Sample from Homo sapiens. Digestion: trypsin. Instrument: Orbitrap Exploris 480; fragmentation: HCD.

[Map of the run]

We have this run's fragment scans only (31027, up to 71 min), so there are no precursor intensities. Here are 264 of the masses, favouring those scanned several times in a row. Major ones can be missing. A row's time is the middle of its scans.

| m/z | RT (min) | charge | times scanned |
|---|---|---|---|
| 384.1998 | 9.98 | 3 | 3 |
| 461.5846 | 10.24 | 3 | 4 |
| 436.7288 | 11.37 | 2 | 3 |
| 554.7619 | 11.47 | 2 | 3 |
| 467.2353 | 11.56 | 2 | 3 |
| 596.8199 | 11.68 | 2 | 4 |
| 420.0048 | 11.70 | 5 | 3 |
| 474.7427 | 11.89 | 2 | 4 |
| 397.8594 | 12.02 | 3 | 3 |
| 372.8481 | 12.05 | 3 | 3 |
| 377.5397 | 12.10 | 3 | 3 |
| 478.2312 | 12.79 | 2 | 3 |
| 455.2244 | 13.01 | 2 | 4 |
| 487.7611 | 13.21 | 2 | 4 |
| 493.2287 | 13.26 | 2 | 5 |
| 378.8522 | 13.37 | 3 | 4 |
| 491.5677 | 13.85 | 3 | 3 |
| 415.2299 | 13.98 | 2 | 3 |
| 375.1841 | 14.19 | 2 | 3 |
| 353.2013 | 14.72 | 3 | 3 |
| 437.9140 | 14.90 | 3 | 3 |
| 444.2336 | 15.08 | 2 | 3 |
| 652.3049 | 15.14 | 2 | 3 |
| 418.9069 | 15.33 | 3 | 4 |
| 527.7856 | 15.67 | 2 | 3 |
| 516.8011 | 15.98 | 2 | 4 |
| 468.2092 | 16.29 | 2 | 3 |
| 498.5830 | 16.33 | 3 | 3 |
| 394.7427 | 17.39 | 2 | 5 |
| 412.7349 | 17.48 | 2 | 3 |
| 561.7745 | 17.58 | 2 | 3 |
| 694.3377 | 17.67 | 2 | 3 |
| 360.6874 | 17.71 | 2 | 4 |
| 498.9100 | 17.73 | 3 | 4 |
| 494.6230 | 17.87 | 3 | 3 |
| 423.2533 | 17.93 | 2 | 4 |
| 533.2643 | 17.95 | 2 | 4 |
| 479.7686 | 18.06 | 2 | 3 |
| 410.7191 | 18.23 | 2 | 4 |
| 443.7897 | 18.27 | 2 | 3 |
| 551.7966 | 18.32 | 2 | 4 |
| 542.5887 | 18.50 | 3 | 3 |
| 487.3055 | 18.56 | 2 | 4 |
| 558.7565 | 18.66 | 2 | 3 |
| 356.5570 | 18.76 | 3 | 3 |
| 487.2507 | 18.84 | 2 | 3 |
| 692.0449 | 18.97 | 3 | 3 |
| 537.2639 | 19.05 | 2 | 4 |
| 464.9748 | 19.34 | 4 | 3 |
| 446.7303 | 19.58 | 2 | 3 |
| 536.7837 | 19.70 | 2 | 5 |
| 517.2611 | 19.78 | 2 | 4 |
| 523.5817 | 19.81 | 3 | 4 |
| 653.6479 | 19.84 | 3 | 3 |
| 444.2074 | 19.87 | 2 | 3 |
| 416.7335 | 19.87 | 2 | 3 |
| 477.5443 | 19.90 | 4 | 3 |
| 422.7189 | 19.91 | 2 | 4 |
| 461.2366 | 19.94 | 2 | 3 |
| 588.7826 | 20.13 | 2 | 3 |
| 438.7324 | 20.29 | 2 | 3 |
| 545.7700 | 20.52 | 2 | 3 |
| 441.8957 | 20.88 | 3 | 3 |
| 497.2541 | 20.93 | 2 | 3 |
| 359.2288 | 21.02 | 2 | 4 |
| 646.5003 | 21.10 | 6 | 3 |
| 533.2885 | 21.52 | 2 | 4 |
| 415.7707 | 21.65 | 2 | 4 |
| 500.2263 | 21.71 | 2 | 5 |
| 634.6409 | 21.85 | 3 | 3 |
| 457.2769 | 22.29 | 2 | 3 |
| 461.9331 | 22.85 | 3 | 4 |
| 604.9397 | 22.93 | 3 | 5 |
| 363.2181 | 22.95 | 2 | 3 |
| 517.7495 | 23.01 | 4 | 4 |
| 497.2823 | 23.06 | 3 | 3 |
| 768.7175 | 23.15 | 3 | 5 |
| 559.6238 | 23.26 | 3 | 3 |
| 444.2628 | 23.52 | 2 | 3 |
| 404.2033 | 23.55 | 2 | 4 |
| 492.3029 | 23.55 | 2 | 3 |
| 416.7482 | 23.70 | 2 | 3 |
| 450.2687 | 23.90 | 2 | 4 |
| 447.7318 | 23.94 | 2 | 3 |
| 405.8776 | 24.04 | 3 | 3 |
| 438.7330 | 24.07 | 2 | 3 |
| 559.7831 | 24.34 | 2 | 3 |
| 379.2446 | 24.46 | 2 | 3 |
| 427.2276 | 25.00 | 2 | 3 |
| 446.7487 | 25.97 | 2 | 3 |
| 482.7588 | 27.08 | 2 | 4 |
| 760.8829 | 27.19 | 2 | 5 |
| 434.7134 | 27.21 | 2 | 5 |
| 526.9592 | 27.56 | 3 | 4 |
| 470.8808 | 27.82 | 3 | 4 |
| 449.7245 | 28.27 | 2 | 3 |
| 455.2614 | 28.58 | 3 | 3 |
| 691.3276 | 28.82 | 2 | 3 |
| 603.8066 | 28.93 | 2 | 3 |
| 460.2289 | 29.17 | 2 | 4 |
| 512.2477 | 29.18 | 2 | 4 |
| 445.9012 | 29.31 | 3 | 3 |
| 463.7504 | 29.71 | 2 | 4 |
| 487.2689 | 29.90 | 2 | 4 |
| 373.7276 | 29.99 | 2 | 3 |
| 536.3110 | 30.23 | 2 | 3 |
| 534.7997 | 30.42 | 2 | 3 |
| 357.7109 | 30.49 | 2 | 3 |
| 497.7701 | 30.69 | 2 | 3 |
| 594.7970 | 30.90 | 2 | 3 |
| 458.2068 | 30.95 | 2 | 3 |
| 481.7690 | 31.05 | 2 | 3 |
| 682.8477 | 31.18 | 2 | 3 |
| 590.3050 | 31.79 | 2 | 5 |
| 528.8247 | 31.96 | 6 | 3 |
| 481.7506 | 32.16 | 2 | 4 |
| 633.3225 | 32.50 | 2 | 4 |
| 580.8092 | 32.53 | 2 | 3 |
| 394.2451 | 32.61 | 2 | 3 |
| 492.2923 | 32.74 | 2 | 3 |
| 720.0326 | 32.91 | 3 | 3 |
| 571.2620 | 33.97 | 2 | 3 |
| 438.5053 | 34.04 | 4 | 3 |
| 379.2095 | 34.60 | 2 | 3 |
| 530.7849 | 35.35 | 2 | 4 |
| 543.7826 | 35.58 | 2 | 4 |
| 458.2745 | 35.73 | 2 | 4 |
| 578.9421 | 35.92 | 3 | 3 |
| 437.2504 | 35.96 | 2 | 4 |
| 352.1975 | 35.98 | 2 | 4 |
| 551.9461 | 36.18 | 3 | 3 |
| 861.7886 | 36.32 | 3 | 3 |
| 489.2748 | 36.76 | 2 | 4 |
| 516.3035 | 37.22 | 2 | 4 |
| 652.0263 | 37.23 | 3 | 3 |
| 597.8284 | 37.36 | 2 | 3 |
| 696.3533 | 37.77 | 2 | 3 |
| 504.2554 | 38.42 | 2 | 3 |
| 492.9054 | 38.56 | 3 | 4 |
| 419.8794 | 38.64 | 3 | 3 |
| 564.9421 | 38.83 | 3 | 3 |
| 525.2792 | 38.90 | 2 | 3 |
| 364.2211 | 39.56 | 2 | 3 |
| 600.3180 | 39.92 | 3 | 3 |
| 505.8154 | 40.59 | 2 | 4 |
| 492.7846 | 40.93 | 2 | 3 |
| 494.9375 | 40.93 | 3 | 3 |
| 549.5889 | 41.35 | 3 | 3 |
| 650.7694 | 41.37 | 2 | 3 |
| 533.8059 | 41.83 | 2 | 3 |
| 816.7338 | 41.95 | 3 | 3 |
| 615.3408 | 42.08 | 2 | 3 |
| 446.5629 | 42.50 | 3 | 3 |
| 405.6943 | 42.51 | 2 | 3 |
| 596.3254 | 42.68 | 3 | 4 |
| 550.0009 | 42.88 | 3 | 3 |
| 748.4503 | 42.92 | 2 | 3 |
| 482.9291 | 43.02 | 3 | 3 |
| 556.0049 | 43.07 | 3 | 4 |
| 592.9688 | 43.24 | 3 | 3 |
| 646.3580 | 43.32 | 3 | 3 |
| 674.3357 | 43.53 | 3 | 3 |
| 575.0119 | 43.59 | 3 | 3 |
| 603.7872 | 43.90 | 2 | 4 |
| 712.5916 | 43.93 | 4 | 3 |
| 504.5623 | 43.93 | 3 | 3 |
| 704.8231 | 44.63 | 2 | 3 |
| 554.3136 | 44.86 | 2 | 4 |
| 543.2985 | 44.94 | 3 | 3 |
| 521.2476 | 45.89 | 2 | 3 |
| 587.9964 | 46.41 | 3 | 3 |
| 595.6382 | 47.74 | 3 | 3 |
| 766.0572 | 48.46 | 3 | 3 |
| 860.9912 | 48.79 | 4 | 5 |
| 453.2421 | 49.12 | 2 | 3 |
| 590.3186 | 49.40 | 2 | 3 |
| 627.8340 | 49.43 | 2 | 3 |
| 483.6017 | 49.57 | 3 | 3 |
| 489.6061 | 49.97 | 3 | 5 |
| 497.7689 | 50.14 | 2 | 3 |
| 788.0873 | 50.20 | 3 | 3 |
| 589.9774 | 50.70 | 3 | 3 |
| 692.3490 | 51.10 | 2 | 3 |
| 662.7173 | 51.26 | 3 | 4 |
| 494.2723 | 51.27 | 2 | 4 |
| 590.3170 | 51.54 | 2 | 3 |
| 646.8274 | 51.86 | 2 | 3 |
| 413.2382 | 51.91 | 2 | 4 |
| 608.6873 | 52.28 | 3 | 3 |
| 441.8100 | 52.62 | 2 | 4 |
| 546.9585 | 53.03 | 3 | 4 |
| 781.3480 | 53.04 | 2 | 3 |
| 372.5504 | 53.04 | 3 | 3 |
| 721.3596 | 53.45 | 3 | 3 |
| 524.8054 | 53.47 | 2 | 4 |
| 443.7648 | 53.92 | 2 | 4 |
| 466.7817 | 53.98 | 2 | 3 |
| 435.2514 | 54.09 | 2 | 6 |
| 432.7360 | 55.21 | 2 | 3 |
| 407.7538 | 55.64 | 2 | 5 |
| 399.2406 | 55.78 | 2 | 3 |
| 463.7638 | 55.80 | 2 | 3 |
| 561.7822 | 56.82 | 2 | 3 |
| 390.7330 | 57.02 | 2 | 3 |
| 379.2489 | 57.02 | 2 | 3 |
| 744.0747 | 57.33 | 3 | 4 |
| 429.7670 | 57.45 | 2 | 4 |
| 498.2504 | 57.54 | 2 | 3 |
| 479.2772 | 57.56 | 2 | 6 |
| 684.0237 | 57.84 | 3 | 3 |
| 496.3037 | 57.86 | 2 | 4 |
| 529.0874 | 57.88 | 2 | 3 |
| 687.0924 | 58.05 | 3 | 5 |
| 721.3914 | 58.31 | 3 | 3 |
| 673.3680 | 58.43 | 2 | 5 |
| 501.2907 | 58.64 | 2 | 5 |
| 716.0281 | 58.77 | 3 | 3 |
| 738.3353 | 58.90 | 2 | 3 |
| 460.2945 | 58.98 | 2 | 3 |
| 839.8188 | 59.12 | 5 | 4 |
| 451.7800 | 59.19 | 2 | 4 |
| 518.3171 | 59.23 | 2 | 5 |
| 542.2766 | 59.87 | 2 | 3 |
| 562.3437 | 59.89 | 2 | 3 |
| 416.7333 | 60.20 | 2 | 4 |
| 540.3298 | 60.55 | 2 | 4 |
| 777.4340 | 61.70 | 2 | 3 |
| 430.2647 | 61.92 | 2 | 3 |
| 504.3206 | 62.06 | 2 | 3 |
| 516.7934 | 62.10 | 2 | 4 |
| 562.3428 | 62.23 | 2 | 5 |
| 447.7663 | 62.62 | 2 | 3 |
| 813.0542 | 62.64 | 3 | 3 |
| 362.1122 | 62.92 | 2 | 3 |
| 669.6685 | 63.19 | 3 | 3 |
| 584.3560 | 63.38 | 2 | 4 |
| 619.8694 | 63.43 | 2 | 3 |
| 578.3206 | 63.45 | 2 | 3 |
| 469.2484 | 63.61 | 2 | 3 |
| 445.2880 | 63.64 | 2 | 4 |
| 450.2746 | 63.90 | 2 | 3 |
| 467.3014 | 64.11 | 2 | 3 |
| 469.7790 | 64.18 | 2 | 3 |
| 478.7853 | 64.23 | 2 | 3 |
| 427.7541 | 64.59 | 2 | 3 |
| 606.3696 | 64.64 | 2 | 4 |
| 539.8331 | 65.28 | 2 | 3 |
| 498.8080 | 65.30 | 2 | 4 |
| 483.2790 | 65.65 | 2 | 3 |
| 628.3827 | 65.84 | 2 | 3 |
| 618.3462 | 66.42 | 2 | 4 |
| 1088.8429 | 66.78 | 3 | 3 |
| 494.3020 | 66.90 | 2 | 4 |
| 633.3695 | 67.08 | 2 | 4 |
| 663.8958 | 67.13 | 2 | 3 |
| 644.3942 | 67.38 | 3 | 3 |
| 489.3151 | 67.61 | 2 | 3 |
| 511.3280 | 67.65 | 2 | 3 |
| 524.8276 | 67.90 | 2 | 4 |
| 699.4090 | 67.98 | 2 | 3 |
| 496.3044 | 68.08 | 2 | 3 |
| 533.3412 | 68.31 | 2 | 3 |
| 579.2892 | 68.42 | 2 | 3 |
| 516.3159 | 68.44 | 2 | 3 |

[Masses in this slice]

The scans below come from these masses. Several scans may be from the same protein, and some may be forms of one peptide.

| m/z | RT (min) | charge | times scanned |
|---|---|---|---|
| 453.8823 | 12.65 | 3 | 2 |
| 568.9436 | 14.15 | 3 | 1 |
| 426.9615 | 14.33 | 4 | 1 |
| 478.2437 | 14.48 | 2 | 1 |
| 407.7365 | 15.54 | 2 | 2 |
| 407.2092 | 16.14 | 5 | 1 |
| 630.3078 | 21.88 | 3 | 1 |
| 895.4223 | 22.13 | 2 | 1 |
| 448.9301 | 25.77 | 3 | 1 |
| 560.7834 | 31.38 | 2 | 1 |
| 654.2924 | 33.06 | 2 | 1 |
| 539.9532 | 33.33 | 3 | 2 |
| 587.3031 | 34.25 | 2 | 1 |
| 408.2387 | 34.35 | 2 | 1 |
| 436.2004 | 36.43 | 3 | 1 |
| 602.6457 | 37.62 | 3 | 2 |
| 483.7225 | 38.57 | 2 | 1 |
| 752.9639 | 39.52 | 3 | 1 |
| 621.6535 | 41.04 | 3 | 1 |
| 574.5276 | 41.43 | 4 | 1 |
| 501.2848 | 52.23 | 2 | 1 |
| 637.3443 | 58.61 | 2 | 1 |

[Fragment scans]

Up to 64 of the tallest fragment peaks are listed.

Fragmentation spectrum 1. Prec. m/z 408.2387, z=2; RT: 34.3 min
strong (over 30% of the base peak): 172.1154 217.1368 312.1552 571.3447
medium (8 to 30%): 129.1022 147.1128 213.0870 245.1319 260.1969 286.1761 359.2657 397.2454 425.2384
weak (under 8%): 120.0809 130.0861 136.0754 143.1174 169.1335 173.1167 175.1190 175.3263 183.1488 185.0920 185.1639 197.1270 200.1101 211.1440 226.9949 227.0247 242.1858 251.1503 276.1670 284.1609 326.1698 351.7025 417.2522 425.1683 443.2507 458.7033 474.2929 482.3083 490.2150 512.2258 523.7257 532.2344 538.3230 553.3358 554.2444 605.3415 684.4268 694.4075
Ranking:
  MLPDVLK | confident
Identified fragments: y1+ (147.1128) | y2+ (260.1969) | y3+ (359.2657) | y4+ (474.2929) | y5+ (571.3447) | y5++ (286.1761) | y6+ (684.4268) | b2+ (245.1319) | y1-H2O+ (129.1022) | y1-NH3+ (130.0861) | y2-H2O+ (242.1858) | y5-H2O+ (553.3358) | a2+ (217.1368) | internal-LP-CO (183.1488) | internal-PD-CO (185.0920) | internal-LP (211.1440) | internal-PD (213.0870) | internal-PDV (312.1552) | internal-LPD (326.1698) | internal-LPDV (425.2384)

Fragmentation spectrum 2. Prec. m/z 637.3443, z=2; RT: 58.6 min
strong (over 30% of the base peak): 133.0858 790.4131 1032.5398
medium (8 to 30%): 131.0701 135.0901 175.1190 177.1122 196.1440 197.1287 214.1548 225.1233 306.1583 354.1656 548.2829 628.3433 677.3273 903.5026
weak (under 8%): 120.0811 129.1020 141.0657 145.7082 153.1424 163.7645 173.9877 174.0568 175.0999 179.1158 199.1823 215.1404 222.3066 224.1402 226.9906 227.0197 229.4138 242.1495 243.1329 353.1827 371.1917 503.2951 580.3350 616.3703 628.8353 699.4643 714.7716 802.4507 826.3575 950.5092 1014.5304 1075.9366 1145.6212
Ranking:
  QLELLELEMR | confident
Identified fragments: y1+ (175.1190) | y2+ (306.1583) | y4+ (548.2829) | y5+ (677.3273) | y6+ (790.4131) | y7+ (903.5026) | y8+ (1032.5398) | y9+ (1145.6212) | b2+ (242.1495) | b3+ (371.1917) | y8-H2O+ (1014.5304) | b2-H2O+ (224.1402) | b2-NH3+ (225.1233) | b3-H2O+ (353.1827) | b3-NH3+ (354.1656) | b5-NH3+ (580.3350) | b8-H2O+ (950.5092) | a2+ (214.1548) | parent-H2O++ (628.3433) | parent-NH3++ (628.8353) | internal-LE-CO (215.1404) | internal-LE (243.1329)

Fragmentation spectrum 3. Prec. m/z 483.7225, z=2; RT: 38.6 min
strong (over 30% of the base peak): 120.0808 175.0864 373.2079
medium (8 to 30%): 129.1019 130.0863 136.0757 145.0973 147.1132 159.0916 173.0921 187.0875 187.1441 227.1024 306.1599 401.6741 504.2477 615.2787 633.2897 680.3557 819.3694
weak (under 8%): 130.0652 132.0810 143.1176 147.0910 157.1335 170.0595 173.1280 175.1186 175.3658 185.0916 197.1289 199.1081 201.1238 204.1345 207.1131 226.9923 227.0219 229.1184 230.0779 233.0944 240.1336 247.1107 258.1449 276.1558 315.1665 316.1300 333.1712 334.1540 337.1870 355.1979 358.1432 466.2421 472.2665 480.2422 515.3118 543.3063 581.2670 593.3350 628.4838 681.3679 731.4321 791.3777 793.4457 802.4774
Ranking:
  FWEMPEK | confident
Identified fragments: y1+ (147.1132) | y2+ (276.1558) | y3+ (373.2079) | y4+ (504.2477) | y5+ (633.2897) | y6+ (819.3694) | b2+ (334.1540) | y1-H2O+ (129.1019) | y1-NH3+ (130.0863) | y2-H2O+ (258.1449) | y3-H2O+ (355.1979) | y5-H2O+ (615.2787) | y6-NH3++ (401.6741) | a2+ (306.1599) | internal-PE-CO (199.1081) | internal-PE (227.1024) | internal-WE (316.1300) | internal-EMP (358.1432) | Imm-F (120.0808) | Imm-W (159.0916)

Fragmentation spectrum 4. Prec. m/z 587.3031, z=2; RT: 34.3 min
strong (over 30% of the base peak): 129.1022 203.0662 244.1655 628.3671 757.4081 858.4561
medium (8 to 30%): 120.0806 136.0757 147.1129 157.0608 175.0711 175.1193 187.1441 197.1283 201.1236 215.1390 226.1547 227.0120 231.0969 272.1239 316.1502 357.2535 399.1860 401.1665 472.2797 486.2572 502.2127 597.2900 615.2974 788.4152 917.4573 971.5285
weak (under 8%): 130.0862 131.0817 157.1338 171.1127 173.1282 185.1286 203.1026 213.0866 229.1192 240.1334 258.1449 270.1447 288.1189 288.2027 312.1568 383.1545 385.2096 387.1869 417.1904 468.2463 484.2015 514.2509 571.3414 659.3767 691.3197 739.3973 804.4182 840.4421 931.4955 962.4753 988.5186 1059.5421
Ranking:
  SDITEGVDIPK | confident
Identified fragments: y1+ (147.1129) | y2+ (244.1655) | y3+ (357.2535) | y4+ (472.2797) | y5+ (571.3414) | y6+ (628.3671) | y7+ (757.4081) | y8+ (858.4561) | b2+ (203.0662) | b3+ (316.1502) | y1-H2O+ (129.1022) | y1-NH3+ (130.0862) | y2-H2O+ (226.1547) | y7-H2O+ (739.3973) | y8-H2O+ (840.4421) | b4-H2O+ (399.1860) | a2+ (175.0711) | internal-IT-CO (187.1441) | internal-IT-H2O (197.1283) | internal-DI-CO (201.1236) | internal-TE-CO (203.1026) | internal-TE-H2O (213.0866) | internal-IT (215.1390) | internal-DI (229.1192) | internal-TE (231.0969) | internal-GVD (272.1239) | internal-TEG (288.1189) | internal-GVDI (385.2096) | internal-TEGV (387.1869) | internal-EGVD (401.1665)

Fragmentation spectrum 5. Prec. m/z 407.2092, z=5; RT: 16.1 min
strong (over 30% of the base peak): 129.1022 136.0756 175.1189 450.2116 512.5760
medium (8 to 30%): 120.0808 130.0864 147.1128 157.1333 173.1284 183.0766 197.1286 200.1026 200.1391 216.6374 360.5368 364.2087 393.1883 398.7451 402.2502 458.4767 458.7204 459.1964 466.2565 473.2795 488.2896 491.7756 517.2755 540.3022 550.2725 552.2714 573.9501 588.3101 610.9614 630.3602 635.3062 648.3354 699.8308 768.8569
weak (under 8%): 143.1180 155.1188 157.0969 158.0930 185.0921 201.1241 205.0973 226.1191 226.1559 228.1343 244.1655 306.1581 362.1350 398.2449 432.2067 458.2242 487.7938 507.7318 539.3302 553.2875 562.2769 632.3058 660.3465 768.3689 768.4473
Ranking:
  LAQALHEMREQHDAQVR | confident
Identified fragments: y1+ (175.1189) | y3+ (402.2502) | y4+ (473.2795) | y5+ (588.3101) | y10++ (635.3062) | y11++ (699.8308) | y12++ (768.3689) | y12+++ (512.5760) | y13+++ (550.2725) | y14+++ (573.9501) | y1-NH3+ (158.0930) | a2+ (157.1333)

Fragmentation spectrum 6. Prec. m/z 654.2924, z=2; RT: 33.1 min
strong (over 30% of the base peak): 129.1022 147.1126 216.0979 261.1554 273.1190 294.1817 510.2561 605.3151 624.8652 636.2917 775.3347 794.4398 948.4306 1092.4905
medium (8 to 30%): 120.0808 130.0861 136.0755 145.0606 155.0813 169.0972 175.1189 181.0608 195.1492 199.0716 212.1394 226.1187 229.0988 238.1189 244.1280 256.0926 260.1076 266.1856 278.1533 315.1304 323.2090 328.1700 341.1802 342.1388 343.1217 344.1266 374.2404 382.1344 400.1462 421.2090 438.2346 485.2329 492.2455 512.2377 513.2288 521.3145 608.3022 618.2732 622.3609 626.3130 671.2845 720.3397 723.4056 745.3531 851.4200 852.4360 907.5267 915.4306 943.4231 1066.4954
Ranking:
  SQGSPMDPMVMK | confident
Identified fragments: y1+ (147.1126) | y2+ (278.1533) | y5+ (605.3151) | y6+ (720.3397) | y8+ (948.4306) | y10+ (1092.4905) | b2+ (216.0979) | b3+ (273.1190) | y1-H2O+ (129.1022) | y1-NH3+ (130.0861) | b2-NH3+ (199.0716) | b3-NH3+ (256.0926) | b4-H2O+ (342.1388) | b4-NH3+ (343.1217) | internal-PMV (328.1700) | internal-PMD (344.1266) | internal-PMDPMV (671.2845)

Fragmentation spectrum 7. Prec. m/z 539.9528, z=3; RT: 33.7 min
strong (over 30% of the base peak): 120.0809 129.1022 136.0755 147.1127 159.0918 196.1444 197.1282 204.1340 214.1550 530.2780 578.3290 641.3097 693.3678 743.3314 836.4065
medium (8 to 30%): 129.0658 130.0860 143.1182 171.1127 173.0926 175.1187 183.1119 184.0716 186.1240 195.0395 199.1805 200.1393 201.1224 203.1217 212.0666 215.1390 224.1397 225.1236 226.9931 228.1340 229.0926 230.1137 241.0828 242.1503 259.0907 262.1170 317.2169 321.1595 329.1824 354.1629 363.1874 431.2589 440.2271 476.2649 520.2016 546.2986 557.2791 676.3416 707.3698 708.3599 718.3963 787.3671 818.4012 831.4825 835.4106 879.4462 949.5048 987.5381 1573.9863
Ranking:
  KLC[Carbamidomethyl]QEQLELLSEK | confident
Identified fragments: y1+ (147.1127) | y3+ (363.1874) | y4+ (476.2649) | y6+ (718.3963) | y7+ (831.4825) | b4+ (530.2780) | b6+ (787.3671) | y1-H2O+ (129.1022) | y1-NH3+ (130.0860) | y3-H2O++ (173.0926) | b5-H2O+ (641.3097) | b5-H2O++ (321.1595)
Likely also present: QIEEFNIGK/2 at m/z 539.28, with y2+ (204.1340) | b2+ (242.1503) | y3+ (317.2169) | y4+ (431.2589) | y5+ (578.3290) | y6+ (707.3698) | y8+ (949.5048)

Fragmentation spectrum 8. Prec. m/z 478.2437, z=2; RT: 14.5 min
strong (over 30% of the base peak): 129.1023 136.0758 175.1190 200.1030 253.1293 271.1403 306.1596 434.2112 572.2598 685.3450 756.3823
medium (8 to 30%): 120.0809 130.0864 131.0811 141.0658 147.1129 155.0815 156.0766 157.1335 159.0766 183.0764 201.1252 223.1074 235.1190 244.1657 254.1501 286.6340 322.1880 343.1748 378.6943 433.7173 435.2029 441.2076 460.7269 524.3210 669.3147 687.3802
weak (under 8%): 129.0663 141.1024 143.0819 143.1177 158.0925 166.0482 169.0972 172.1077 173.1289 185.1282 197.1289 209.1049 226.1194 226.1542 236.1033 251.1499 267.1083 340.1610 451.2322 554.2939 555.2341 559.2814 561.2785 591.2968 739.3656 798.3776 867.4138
Ranking:
  AQALHEMR | confident
Identified fragments: y1+ (175.1190) | y2+ (306.1596) | y3+ (435.2029) | y4+ (572.2598) | y4++ (286.6340) | y5+ (685.3450) | y5++ (343.1748) | y6+ (756.3823) | y6++ (378.6943) | b2+ (200.1030) | b3+ (271.1403) | y1-NH3+ (158.0925) | y4-NH3+ (555.2341) | y7-NH3+ (867.4138) | y7-H2O++ (433.7173) | y7-NH3++ (434.2112) | b2-NH3+ (183.0764) | b3-H2O+ (253.1293) | a2+ (172.1077) | internal-AL-CO (157.1335) | internal-AL (185.1282) | internal-LH (251.1499) | internal-HE (267.1083) | internal-ALH (322.1880) | internal-ALHE (451.2322)

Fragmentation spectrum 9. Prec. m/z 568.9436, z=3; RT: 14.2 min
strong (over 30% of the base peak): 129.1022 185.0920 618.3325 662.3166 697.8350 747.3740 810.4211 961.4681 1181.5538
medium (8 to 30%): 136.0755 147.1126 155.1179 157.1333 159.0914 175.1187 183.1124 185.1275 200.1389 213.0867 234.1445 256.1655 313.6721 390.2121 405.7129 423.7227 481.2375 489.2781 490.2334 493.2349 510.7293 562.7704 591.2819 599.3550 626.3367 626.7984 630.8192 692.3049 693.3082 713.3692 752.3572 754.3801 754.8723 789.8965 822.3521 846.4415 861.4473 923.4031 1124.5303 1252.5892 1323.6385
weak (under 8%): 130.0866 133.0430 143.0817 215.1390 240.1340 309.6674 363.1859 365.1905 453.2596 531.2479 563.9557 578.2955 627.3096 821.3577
Ranking:
  INHESQWPSHVSQR | confident
Identified fragments: y1+ (175.1187) | y3+ (390.2121) | y4+ (489.2781) | y5+ (626.3367) | y5++ (313.6721) | y6+ (713.3692) | y7+ (810.4211) | y7++ (405.7129) | y12+++ (493.2349) | b3+ (365.1905) | b6-NH3+ (692.3049) | b9-H2O++ (531.2479) | b12-NH3++ (693.3082) | a2+ (200.1389) | Imm-W (159.0914)
Likely also present: KALAAAGYDVEKNNSR/3 at m/z 569.63, with y4+ (490.2334) | y5+ (618.3325) | y6+ (747.3740) | y7+ (846.4415) | b9+ (861.4473) | y8+ (961.4681) | y9+ (1124.5303) | y10+ (1181.5538) | y11+ (1252.5892)

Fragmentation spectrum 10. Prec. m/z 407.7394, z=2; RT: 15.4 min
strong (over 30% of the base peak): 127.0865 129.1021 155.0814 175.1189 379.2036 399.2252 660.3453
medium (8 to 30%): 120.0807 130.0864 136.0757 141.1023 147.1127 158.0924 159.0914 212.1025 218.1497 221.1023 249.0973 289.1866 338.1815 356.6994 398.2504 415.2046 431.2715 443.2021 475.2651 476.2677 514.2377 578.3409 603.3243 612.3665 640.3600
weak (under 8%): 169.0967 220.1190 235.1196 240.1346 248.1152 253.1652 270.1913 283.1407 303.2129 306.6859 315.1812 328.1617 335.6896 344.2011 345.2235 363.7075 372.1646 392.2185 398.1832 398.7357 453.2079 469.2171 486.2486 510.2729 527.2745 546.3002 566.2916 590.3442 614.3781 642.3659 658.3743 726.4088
Ranking: none found

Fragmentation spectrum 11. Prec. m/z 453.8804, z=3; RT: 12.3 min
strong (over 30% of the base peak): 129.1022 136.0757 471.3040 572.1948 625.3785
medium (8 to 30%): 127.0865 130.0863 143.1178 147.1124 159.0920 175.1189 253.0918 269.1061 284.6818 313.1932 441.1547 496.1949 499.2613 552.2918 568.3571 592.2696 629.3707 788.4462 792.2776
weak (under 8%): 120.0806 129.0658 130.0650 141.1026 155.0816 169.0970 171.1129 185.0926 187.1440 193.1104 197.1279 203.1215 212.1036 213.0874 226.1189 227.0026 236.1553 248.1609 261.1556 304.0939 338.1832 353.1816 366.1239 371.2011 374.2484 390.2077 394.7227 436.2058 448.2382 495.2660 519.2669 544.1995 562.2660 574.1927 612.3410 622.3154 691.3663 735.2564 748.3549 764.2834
Ranking:
  HMDGMYGPPAKR | confident
Identified fragments: y1+ (175.1189) | y3+ (374.2484) | y4+ (471.3040) | y4++ (236.1553) | y5+ (568.3571) | y5++ (284.6818) | y6+ (625.3785) | y6++ (313.1932) | y7+ (788.4462) | y7++ (394.7227) | b2+ (269.1061) | b4+ (441.1547) | b5+ (572.1948) | b6+ (735.2564) | b7+ (792.2776) | b3-H2O+ (366.1239) | a5+ (544.1995) | a7+ (764.2834) | internal-GP-CO (127.0865) | internal-PA-CO (141.1026) | internal-GP (155.0816) | internal-PA (169.0970) | internal-MDG (304.0939) | Imm-Y (136.0757)

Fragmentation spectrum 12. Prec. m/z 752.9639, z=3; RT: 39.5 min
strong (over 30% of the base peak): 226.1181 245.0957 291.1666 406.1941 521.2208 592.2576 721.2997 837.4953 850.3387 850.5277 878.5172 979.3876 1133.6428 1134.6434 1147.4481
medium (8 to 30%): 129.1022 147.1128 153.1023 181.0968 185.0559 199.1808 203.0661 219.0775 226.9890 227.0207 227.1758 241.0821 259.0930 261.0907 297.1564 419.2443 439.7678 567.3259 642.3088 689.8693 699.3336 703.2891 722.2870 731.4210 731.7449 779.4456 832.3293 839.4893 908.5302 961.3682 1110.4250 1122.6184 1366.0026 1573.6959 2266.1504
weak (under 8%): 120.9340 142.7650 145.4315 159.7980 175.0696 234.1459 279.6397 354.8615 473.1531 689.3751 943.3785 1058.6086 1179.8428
Ranking:
  ILEGDNGMDSDMEEEADDGSK | confident
Identified fragments: y1+ (147.1128) | y2+ (234.1459) | y3+ (291.1666) | y4+ (406.1941) | y5+ (521.2208) | y6+ (592.2576) | y7+ (721.2997) | y8+ (850.3387) | y9+ (979.3876) | y10+ (1110.4250) | b2+ (227.1758) | b6+ (642.3088) | b7+ (699.3336) | b11+ (1147.4481) | y1-H2O+ (129.1022) | y7-H2O+ (703.2891) | y8-H2O+ (832.3293) | y9-H2O+ (961.3682) | a2+ (199.1808)

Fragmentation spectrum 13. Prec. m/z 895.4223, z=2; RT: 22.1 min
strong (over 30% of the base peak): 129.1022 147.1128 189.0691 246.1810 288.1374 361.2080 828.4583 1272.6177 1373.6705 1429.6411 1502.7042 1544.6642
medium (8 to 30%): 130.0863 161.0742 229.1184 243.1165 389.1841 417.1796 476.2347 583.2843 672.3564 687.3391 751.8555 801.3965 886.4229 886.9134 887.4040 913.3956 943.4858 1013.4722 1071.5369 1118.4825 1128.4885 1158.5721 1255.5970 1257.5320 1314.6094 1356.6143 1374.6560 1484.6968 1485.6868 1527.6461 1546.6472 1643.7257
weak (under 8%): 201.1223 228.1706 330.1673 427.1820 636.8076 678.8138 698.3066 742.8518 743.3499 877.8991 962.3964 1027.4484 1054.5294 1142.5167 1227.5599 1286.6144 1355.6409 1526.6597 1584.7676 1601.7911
Ranking:
  GMVETNSQDRPVDDVK | confident
Identified fragments: y1+ (147.1128) | y2+ (246.1810) | y3+ (361.2080) | y4+ (476.2347) | y6+ (672.3564) | y7+ (828.4583) | y8+ (943.4858) | y9+ (1071.5369) | y10+ (1158.5721) | y11+ (1272.6177) | y11++ (636.8076) | y12+ (1373.6705) | y12++ (687.3391) | y13+ (1502.7042) | y13++ (751.8555) | y14+ (1601.7911) | y14++ (801.3965) | b2+ (189.0691) | b3+ (288.1374) | b4+ (417.1796) | b9+ (962.3964) | b10+ (1118.4825) | b12+ (1314.6094) | b13+ (1429.6411) | b14+ (1544.6642) | b15+ (1643.7257) | y1-H2O+ (129.1022) | y1-NH3+ (130.0863) | y2-H2O+ (228.1706) | y11-NH3+ (1255.5970) | y12-H2O+ (1355.6409) | y12-NH3++ (678.8138) | y13-H2O+ (1484.6968) | y13-NH3+ (1485.6868) | y13-H2O++ (742.8518) | y13-NH3++ (743.3499) | y14-NH3+ (1584.7676) | b14-H2O+ (1526.6597) | b14-NH3+ (1527.6461) | a2+ (161.0742) | a4+ (389.1841) | a12+ (1286.6144) | parent-H2O++ (886.4229) | parent-NH3++ (886.9134) | internal-VE-CO (201.1223) | internal-VE (229.1184) | internal-VET (330.1673) | internal-PVDD (427.1820)

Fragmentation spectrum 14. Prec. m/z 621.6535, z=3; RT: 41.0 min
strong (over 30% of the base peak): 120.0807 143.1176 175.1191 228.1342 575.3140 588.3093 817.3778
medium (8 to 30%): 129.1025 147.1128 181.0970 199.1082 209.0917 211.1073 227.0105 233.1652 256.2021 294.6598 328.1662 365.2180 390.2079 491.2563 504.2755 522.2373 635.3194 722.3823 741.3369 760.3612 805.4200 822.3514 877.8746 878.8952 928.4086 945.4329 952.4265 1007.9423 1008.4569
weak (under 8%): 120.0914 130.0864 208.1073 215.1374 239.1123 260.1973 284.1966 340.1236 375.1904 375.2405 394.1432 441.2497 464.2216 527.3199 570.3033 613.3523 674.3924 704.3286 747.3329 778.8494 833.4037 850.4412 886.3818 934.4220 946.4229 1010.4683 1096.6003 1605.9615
Ranking:
  [Carbamidomethyl]-IIKDFMIQGGDPTGTGR | leaning
Identified fragments: y1+ (175.1191) | y4+ (390.2079) | y5+ (491.2563) | y6+ (588.3093) | y6++ (294.6598) | y8+ (760.3612) | y9+ (817.3778) | y10+ (945.4329) | b2+ (284.1966) | b4+ (527.3199) | b5+ (674.3924) | b6+ (805.4200) | y6-H2O+ (570.3033) | y10-NH3+ (928.4086) | y10-H2O++ (464.2216) | a1+ (143.1176) | a2+ (256.2021) | internal-PT-H2O (181.0970) | internal-PT (199.1082) | internal-DFM (394.1432) | internal-KDFM (522.2373) | Imm-F (120.0807)

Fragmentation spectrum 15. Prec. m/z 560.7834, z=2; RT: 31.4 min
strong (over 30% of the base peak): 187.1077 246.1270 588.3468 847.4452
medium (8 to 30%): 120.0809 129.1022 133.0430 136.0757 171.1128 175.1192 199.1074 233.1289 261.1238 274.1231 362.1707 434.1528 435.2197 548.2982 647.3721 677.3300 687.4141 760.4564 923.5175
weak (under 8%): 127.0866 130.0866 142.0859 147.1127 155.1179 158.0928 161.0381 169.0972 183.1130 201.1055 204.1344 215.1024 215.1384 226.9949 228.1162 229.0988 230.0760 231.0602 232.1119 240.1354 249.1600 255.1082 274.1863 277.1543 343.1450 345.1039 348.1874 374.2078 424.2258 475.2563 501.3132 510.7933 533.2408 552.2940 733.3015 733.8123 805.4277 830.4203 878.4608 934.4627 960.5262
Ranking:
  C[Carbamidomethyl]IC[Carbamidomethyl]VSNIVR | confident
Identified fragments: y1+ (175.1192) | y2+ (274.1863) | y4+ (501.3132) | y5+ (588.3468) | y6+ (687.4141) | y7+ (847.4452) | y7++ (424.2258) | y8+ (960.5262) | b2+ (274.1231) | b3+ (434.1528) | y1-NH3+ (158.0928) | y7-NH3+ (830.4203) | a1+ (133.0430) | a2+ (246.1270) | internal-VS-H2O (169.0972) | internal-VS (187.1077)
Likely also present: TPYIVLSGSGK/2 at m/z 561.31, with y1+ (147.1127) | b2+ (199.1074) | y2+ (204.1344) | y4+ (348.1874) | b3+ (362.1707) | y5+ (435.2197) | b4+ (475.2563) | y7+ (647.3721) | y8+ (760.4564) | y9+ (923.5175)

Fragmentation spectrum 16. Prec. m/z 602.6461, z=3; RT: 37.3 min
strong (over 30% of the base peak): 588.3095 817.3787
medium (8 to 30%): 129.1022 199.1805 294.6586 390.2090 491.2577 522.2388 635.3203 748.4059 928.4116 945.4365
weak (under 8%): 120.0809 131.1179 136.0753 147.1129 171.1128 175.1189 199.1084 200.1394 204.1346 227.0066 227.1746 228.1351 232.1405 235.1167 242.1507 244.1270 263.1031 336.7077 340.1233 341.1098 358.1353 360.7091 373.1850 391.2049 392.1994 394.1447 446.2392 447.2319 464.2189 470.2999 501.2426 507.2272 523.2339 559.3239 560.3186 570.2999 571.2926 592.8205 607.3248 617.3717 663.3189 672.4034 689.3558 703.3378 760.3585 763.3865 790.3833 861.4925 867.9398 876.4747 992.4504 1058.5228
Ranking:
  IIKDFMIQGGDPTGTGR | confident
Identified fragments: y1+ (175.1189) | y2+ (232.1405) | y4+ (390.2090) | y5+ (491.2577) | y6+ (588.3095) | y6++ (294.6586) | y7+ (703.3378) | y8+ (760.3585) | y9+ (817.3787) | y10+ (945.4365) | y11+ (1058.5228) | y15++ (790.3833) | b2+ (227.1746) | b4+ (470.2999) | b5+ (617.3717) | b6+ (748.4059) | b7+ (861.4925) | y4-NH3+ (373.1850) | y6-H2O+ (570.2999) | y10-NH3+ (928.4116) | y10-H2O++ (464.2189) | a2+ (199.1805) | internal-PT-CO (171.1128) | internal-PT (199.1084) | internal-IQ (242.1507) | internal-KD (244.1270) | internal-DF (263.1031) | internal-QGGD (358.1353) | internal-FMI (392.1994) | internal-DFM (394.1447) | internal-DFMI (507.2272) | internal-KDFM (522.2388) | Imm-F (120.0809)

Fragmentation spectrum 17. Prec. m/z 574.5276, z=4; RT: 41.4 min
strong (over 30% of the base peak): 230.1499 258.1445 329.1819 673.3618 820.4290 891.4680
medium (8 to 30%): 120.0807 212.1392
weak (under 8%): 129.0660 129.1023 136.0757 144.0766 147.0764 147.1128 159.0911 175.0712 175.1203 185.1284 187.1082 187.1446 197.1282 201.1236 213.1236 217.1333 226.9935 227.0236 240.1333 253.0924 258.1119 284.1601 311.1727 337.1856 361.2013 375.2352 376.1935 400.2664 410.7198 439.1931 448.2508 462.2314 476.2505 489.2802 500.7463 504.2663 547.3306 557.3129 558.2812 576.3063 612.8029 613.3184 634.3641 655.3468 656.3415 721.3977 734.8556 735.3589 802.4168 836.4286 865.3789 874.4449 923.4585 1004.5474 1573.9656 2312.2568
Ranking:
  SSTISVHDPFSDVSDSSFPKR | fairly confident
Identified fragments: y1+ (175.1203) | y3+ (400.2664) | y4+ (547.3306) | y5+ (634.3641) | y6+ (721.3977) | y6++ (361.2013) | y7+ (836.4286) | y8+ (923.4585) | y8++ (462.2314) | y11++ (612.8029) | y13++ (734.8556) | b2+ (175.0712) | b3-H2O+ (258.1119) | a2+ (147.0764) | Imm-F (120.0807) | y13++ M+1 (735.3589)

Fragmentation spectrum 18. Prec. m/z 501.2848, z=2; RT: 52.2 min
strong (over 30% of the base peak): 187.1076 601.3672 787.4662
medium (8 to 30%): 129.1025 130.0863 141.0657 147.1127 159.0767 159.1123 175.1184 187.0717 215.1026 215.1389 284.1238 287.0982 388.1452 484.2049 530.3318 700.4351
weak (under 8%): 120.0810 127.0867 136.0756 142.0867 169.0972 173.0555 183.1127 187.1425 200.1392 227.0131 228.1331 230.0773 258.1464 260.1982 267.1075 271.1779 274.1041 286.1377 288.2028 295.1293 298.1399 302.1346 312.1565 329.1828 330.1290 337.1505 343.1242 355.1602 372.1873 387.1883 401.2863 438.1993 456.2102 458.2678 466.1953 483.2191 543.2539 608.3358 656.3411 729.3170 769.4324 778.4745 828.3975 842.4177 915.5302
Ranking:
  DVSVAELLR | confident
Identified fragments: y1+ (175.1184) | y2+ (288.2028) | y3+ (401.2863) | y4+ (530.3318) | y5+ (601.3672) | y6+ (700.4351) | y7+ (787.4662) | b2+ (215.1026) | b3+ (302.1346) | y2-NH3+ (271.1779) | b3-H2O+ (284.1238) | a2+ (187.1076) | internal-SVA (258.1464) | internal-SVAE (387.1883)

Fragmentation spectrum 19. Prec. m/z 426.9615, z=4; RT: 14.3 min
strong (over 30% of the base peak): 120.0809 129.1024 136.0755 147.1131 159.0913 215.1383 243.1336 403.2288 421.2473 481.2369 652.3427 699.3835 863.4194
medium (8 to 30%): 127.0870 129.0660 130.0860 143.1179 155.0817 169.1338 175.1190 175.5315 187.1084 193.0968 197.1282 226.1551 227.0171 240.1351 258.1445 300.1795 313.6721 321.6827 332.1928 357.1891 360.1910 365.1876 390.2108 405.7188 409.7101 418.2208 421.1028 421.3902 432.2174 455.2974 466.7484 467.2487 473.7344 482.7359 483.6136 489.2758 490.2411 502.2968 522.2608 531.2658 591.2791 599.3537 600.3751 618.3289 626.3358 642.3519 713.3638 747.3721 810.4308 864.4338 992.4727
The same neutral mass as scan 9, in a different charge state and at about the same time. The peaks in common include scan 9's y1+, y3+, y4+, y5+, y5++, y6+, y7+ and y7++.
Ranking:
  INHESQWPSHVSQR | confident
Identified fragments: y1+ (175.1190) | y3+ (390.2108) | y4+ (489.2758) | y5+ (626.3358) | y5++ (313.6721) | y6+ (713.3638) | y6++ (357.1891) | y7+ (810.4308) | y7++ (405.7188) | b3+ (365.1876) | b8+ (992.4727) | y8-NH3++ (490.2411) | Imm-W (159.0913)

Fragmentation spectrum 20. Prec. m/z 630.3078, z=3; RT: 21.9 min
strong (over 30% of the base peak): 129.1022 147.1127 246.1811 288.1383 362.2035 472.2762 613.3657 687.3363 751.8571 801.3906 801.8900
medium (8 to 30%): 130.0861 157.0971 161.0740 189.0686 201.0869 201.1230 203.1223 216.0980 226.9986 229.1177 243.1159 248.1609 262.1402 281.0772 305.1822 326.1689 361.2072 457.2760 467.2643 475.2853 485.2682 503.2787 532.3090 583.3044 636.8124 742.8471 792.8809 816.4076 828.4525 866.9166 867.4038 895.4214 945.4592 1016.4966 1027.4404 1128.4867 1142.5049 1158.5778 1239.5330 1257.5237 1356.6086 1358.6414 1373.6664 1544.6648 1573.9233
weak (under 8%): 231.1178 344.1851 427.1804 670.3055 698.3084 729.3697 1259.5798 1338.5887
Against scan 13, this peptide measures about 99.07 Da heavier. Recurring here: that scan's y3+, y7+, y10+, y11++, y12+, y12++, y13++ and y14++. Moved by the same mass: that scan's b2+ to 288.1383 (b3+ here).
Ranking:
  VGMVETNSQDRPVDDVK | confident
Identified fragments: y1+ (147.1127) | y2+ (246.1811) | y3+ (361.2072) | y7+ (828.4525) | y10+ (1158.5778) | y11++ (636.8124) | y12+ (1373.6664) | y12++ (687.3363) | y13++ (751.8571) | y14++ (801.3906) | y15++ (866.9166) | y16++ (895.4214) | b2+ (157.0971) | b3+ (288.1383) | y1-NH3+ (130.0861) | y3-NH3+ (344.1851) | y13-H2O++ (742.8471) | y14-NH3++ (792.8809) | a2+ (129.1022) | internal-GM-CO (161.0740) | internal-GM (189.0686) | internal-VE-CO (201.1230) | internal-MV-CO (203.1223) | internal-TN (216.0980) | internal-VE (229.1177) | internal-MV (231.1178) | internal-PVDD (427.1804) | y14++ M+1 (801.8900)

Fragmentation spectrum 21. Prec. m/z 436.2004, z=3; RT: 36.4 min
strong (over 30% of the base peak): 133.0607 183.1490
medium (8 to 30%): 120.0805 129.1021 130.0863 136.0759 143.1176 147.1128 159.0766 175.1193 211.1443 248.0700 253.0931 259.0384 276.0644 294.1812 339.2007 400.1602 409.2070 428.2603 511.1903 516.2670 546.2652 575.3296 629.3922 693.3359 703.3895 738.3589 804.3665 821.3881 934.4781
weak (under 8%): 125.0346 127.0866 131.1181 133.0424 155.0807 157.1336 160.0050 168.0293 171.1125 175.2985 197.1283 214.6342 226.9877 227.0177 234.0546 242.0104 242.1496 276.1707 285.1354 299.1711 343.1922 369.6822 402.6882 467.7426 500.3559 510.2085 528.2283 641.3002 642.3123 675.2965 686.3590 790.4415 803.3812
Ranking:
  DC[Carbamidomethyl]PLQFHDFK | confident
Identified fragments: y1+ (147.1128) | y2+ (294.1812) | y3+ (409.2070) | y4+ (546.2652) | y5+ (693.3359) | y6+ (821.3881) | y7+ (934.4781) | y7++ (467.7426) | y8++ (516.2670) | b2+ (276.0644) | y1-H2O+ (129.1021) | y1-NH3+ (130.0863) | y2-H2O+ (276.1707) | y6-H2O+ (803.3812) | y6-NH3+ (804.3665) | y6-NH3++ (402.6882) | a2+ (248.0700) | internal-PLQ (339.2007) | internal-FHD (400.1602) | internal-PLQFHD (738.3589) | Imm-F (120.0805) | Imm-C(cam) (133.0424)

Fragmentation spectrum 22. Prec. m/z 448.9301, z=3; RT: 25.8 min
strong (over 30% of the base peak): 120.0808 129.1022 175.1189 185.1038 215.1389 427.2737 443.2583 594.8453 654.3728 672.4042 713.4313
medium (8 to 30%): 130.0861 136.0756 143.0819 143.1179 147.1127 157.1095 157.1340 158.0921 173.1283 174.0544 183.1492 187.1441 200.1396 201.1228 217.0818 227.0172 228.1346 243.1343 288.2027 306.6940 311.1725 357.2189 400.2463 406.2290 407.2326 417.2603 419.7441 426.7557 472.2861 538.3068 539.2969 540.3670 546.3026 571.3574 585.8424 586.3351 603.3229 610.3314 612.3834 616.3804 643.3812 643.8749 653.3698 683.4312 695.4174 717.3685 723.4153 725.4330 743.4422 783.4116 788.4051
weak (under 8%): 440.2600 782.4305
Ranking:
  RLFEGNALLRR | fairly confident
Identified fragments: y1+ (175.1189) | y7++ (400.2463) | y9++ (538.3068) | y10++ (594.8453) | b3+ (417.2603) | b4+ (546.3026) | b5+ (603.3229) | b6+ (717.3685) | b7+ (788.4051) | b10++ (585.8424) | y1-H2O+ (157.1095) | y1-NH3+ (158.0921) | y3-NH3+ (427.2737) | y4-NH3+ (540.3670) | y10-NH3++ (586.3351) | parent-NH3+++ (443.2583) | Imm-F (120.0808)

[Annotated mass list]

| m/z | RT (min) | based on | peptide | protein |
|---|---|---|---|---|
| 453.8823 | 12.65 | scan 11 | HMDGMYGPPAKR | ARID1B |
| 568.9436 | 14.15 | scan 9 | INHESQWPSHVSQR | ARID1B |
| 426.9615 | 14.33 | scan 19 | INHESQWPSHVSQR | ARID1B |
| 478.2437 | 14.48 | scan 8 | AQALHEMR | LMNB1 |
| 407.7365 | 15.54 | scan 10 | unlabelled | - |
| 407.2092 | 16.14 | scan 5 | LAQALHEMREQHDAQVR | LMNB1 |
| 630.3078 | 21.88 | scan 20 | VGMVETNSQDRPVDDVK | PPIL1 |
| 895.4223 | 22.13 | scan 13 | GMVETNSQDRPVDDVK | PPIL1 |
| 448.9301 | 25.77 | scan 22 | RLFEGNALLRR | RPS9 |
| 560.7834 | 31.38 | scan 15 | C[Carbamidomethyl]IC[Carbamidomethyl]VSNIVR | ARID1B |
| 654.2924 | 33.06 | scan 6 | SQGSPMDPMVMK | ARID1B |
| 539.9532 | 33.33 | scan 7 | KLC[Carbamidomethyl]QEQLELLSEK | CAAP1 |
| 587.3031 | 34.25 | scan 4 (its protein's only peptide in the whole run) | SDITEGVDIPK | INTS12 (rests on one peptide) |
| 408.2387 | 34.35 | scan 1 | MLPDVLK | CAAP1 |
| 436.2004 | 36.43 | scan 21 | DC[Carbamidomethyl]PLQFHDFK | TADA3 |
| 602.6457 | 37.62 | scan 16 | IIKDFMIQGGDPTGTGR | PPIL1 |
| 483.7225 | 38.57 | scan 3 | FWEMPEK | ESF1 |
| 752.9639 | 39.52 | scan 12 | ILEGDNGMDSDMEEEADDGSK | CAAP1 |
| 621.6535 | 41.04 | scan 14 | [Carbamidomethyl]-IIKDFMIQGGDPTGTGR (uncertain) | PPIL1, if the peptide is right |
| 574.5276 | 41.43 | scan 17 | SSTISVHDPFSDVSDSSFPKR | ARID1B |
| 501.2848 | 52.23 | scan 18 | DVSVAELLR | POLR3D |
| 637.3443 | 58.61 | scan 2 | QLELLELEMR | CAAP1 |

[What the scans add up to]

- Scans 1, 2, 7 and 12: 4 peptides of Caspase activity and apoptosis inhibitor 1 (CAAP1, Q9H8G2). These scans cover residues 162-168, 177-189, 194-214 and 335-344 of its 361 residues.
- Scans 5 and 8: 2 peptides of Lamin-B1 (LMNB1, P20700). These scans cover residues 242-258 of its 586 residues.
- Scans 6, 9, 11, 15, 17 and 19: 5 peptides of AT-rich interactive domain-containing protein 1B (ARID1B, Q8NFD5). These scans cover residues 596-607, 1301-1321, 1445-1456, 1576-1589 and 2015-2023 of its 2319 residues.
- Scans 13, 16 and 20: 3 peptides of Peptidyl-prolyl cis-trans isomerase-like 1 (PPIL1, Q9Y3C6). These scans cover residues 56-72 and 142-158 of its 166 residues. Scan 14 may belong here too.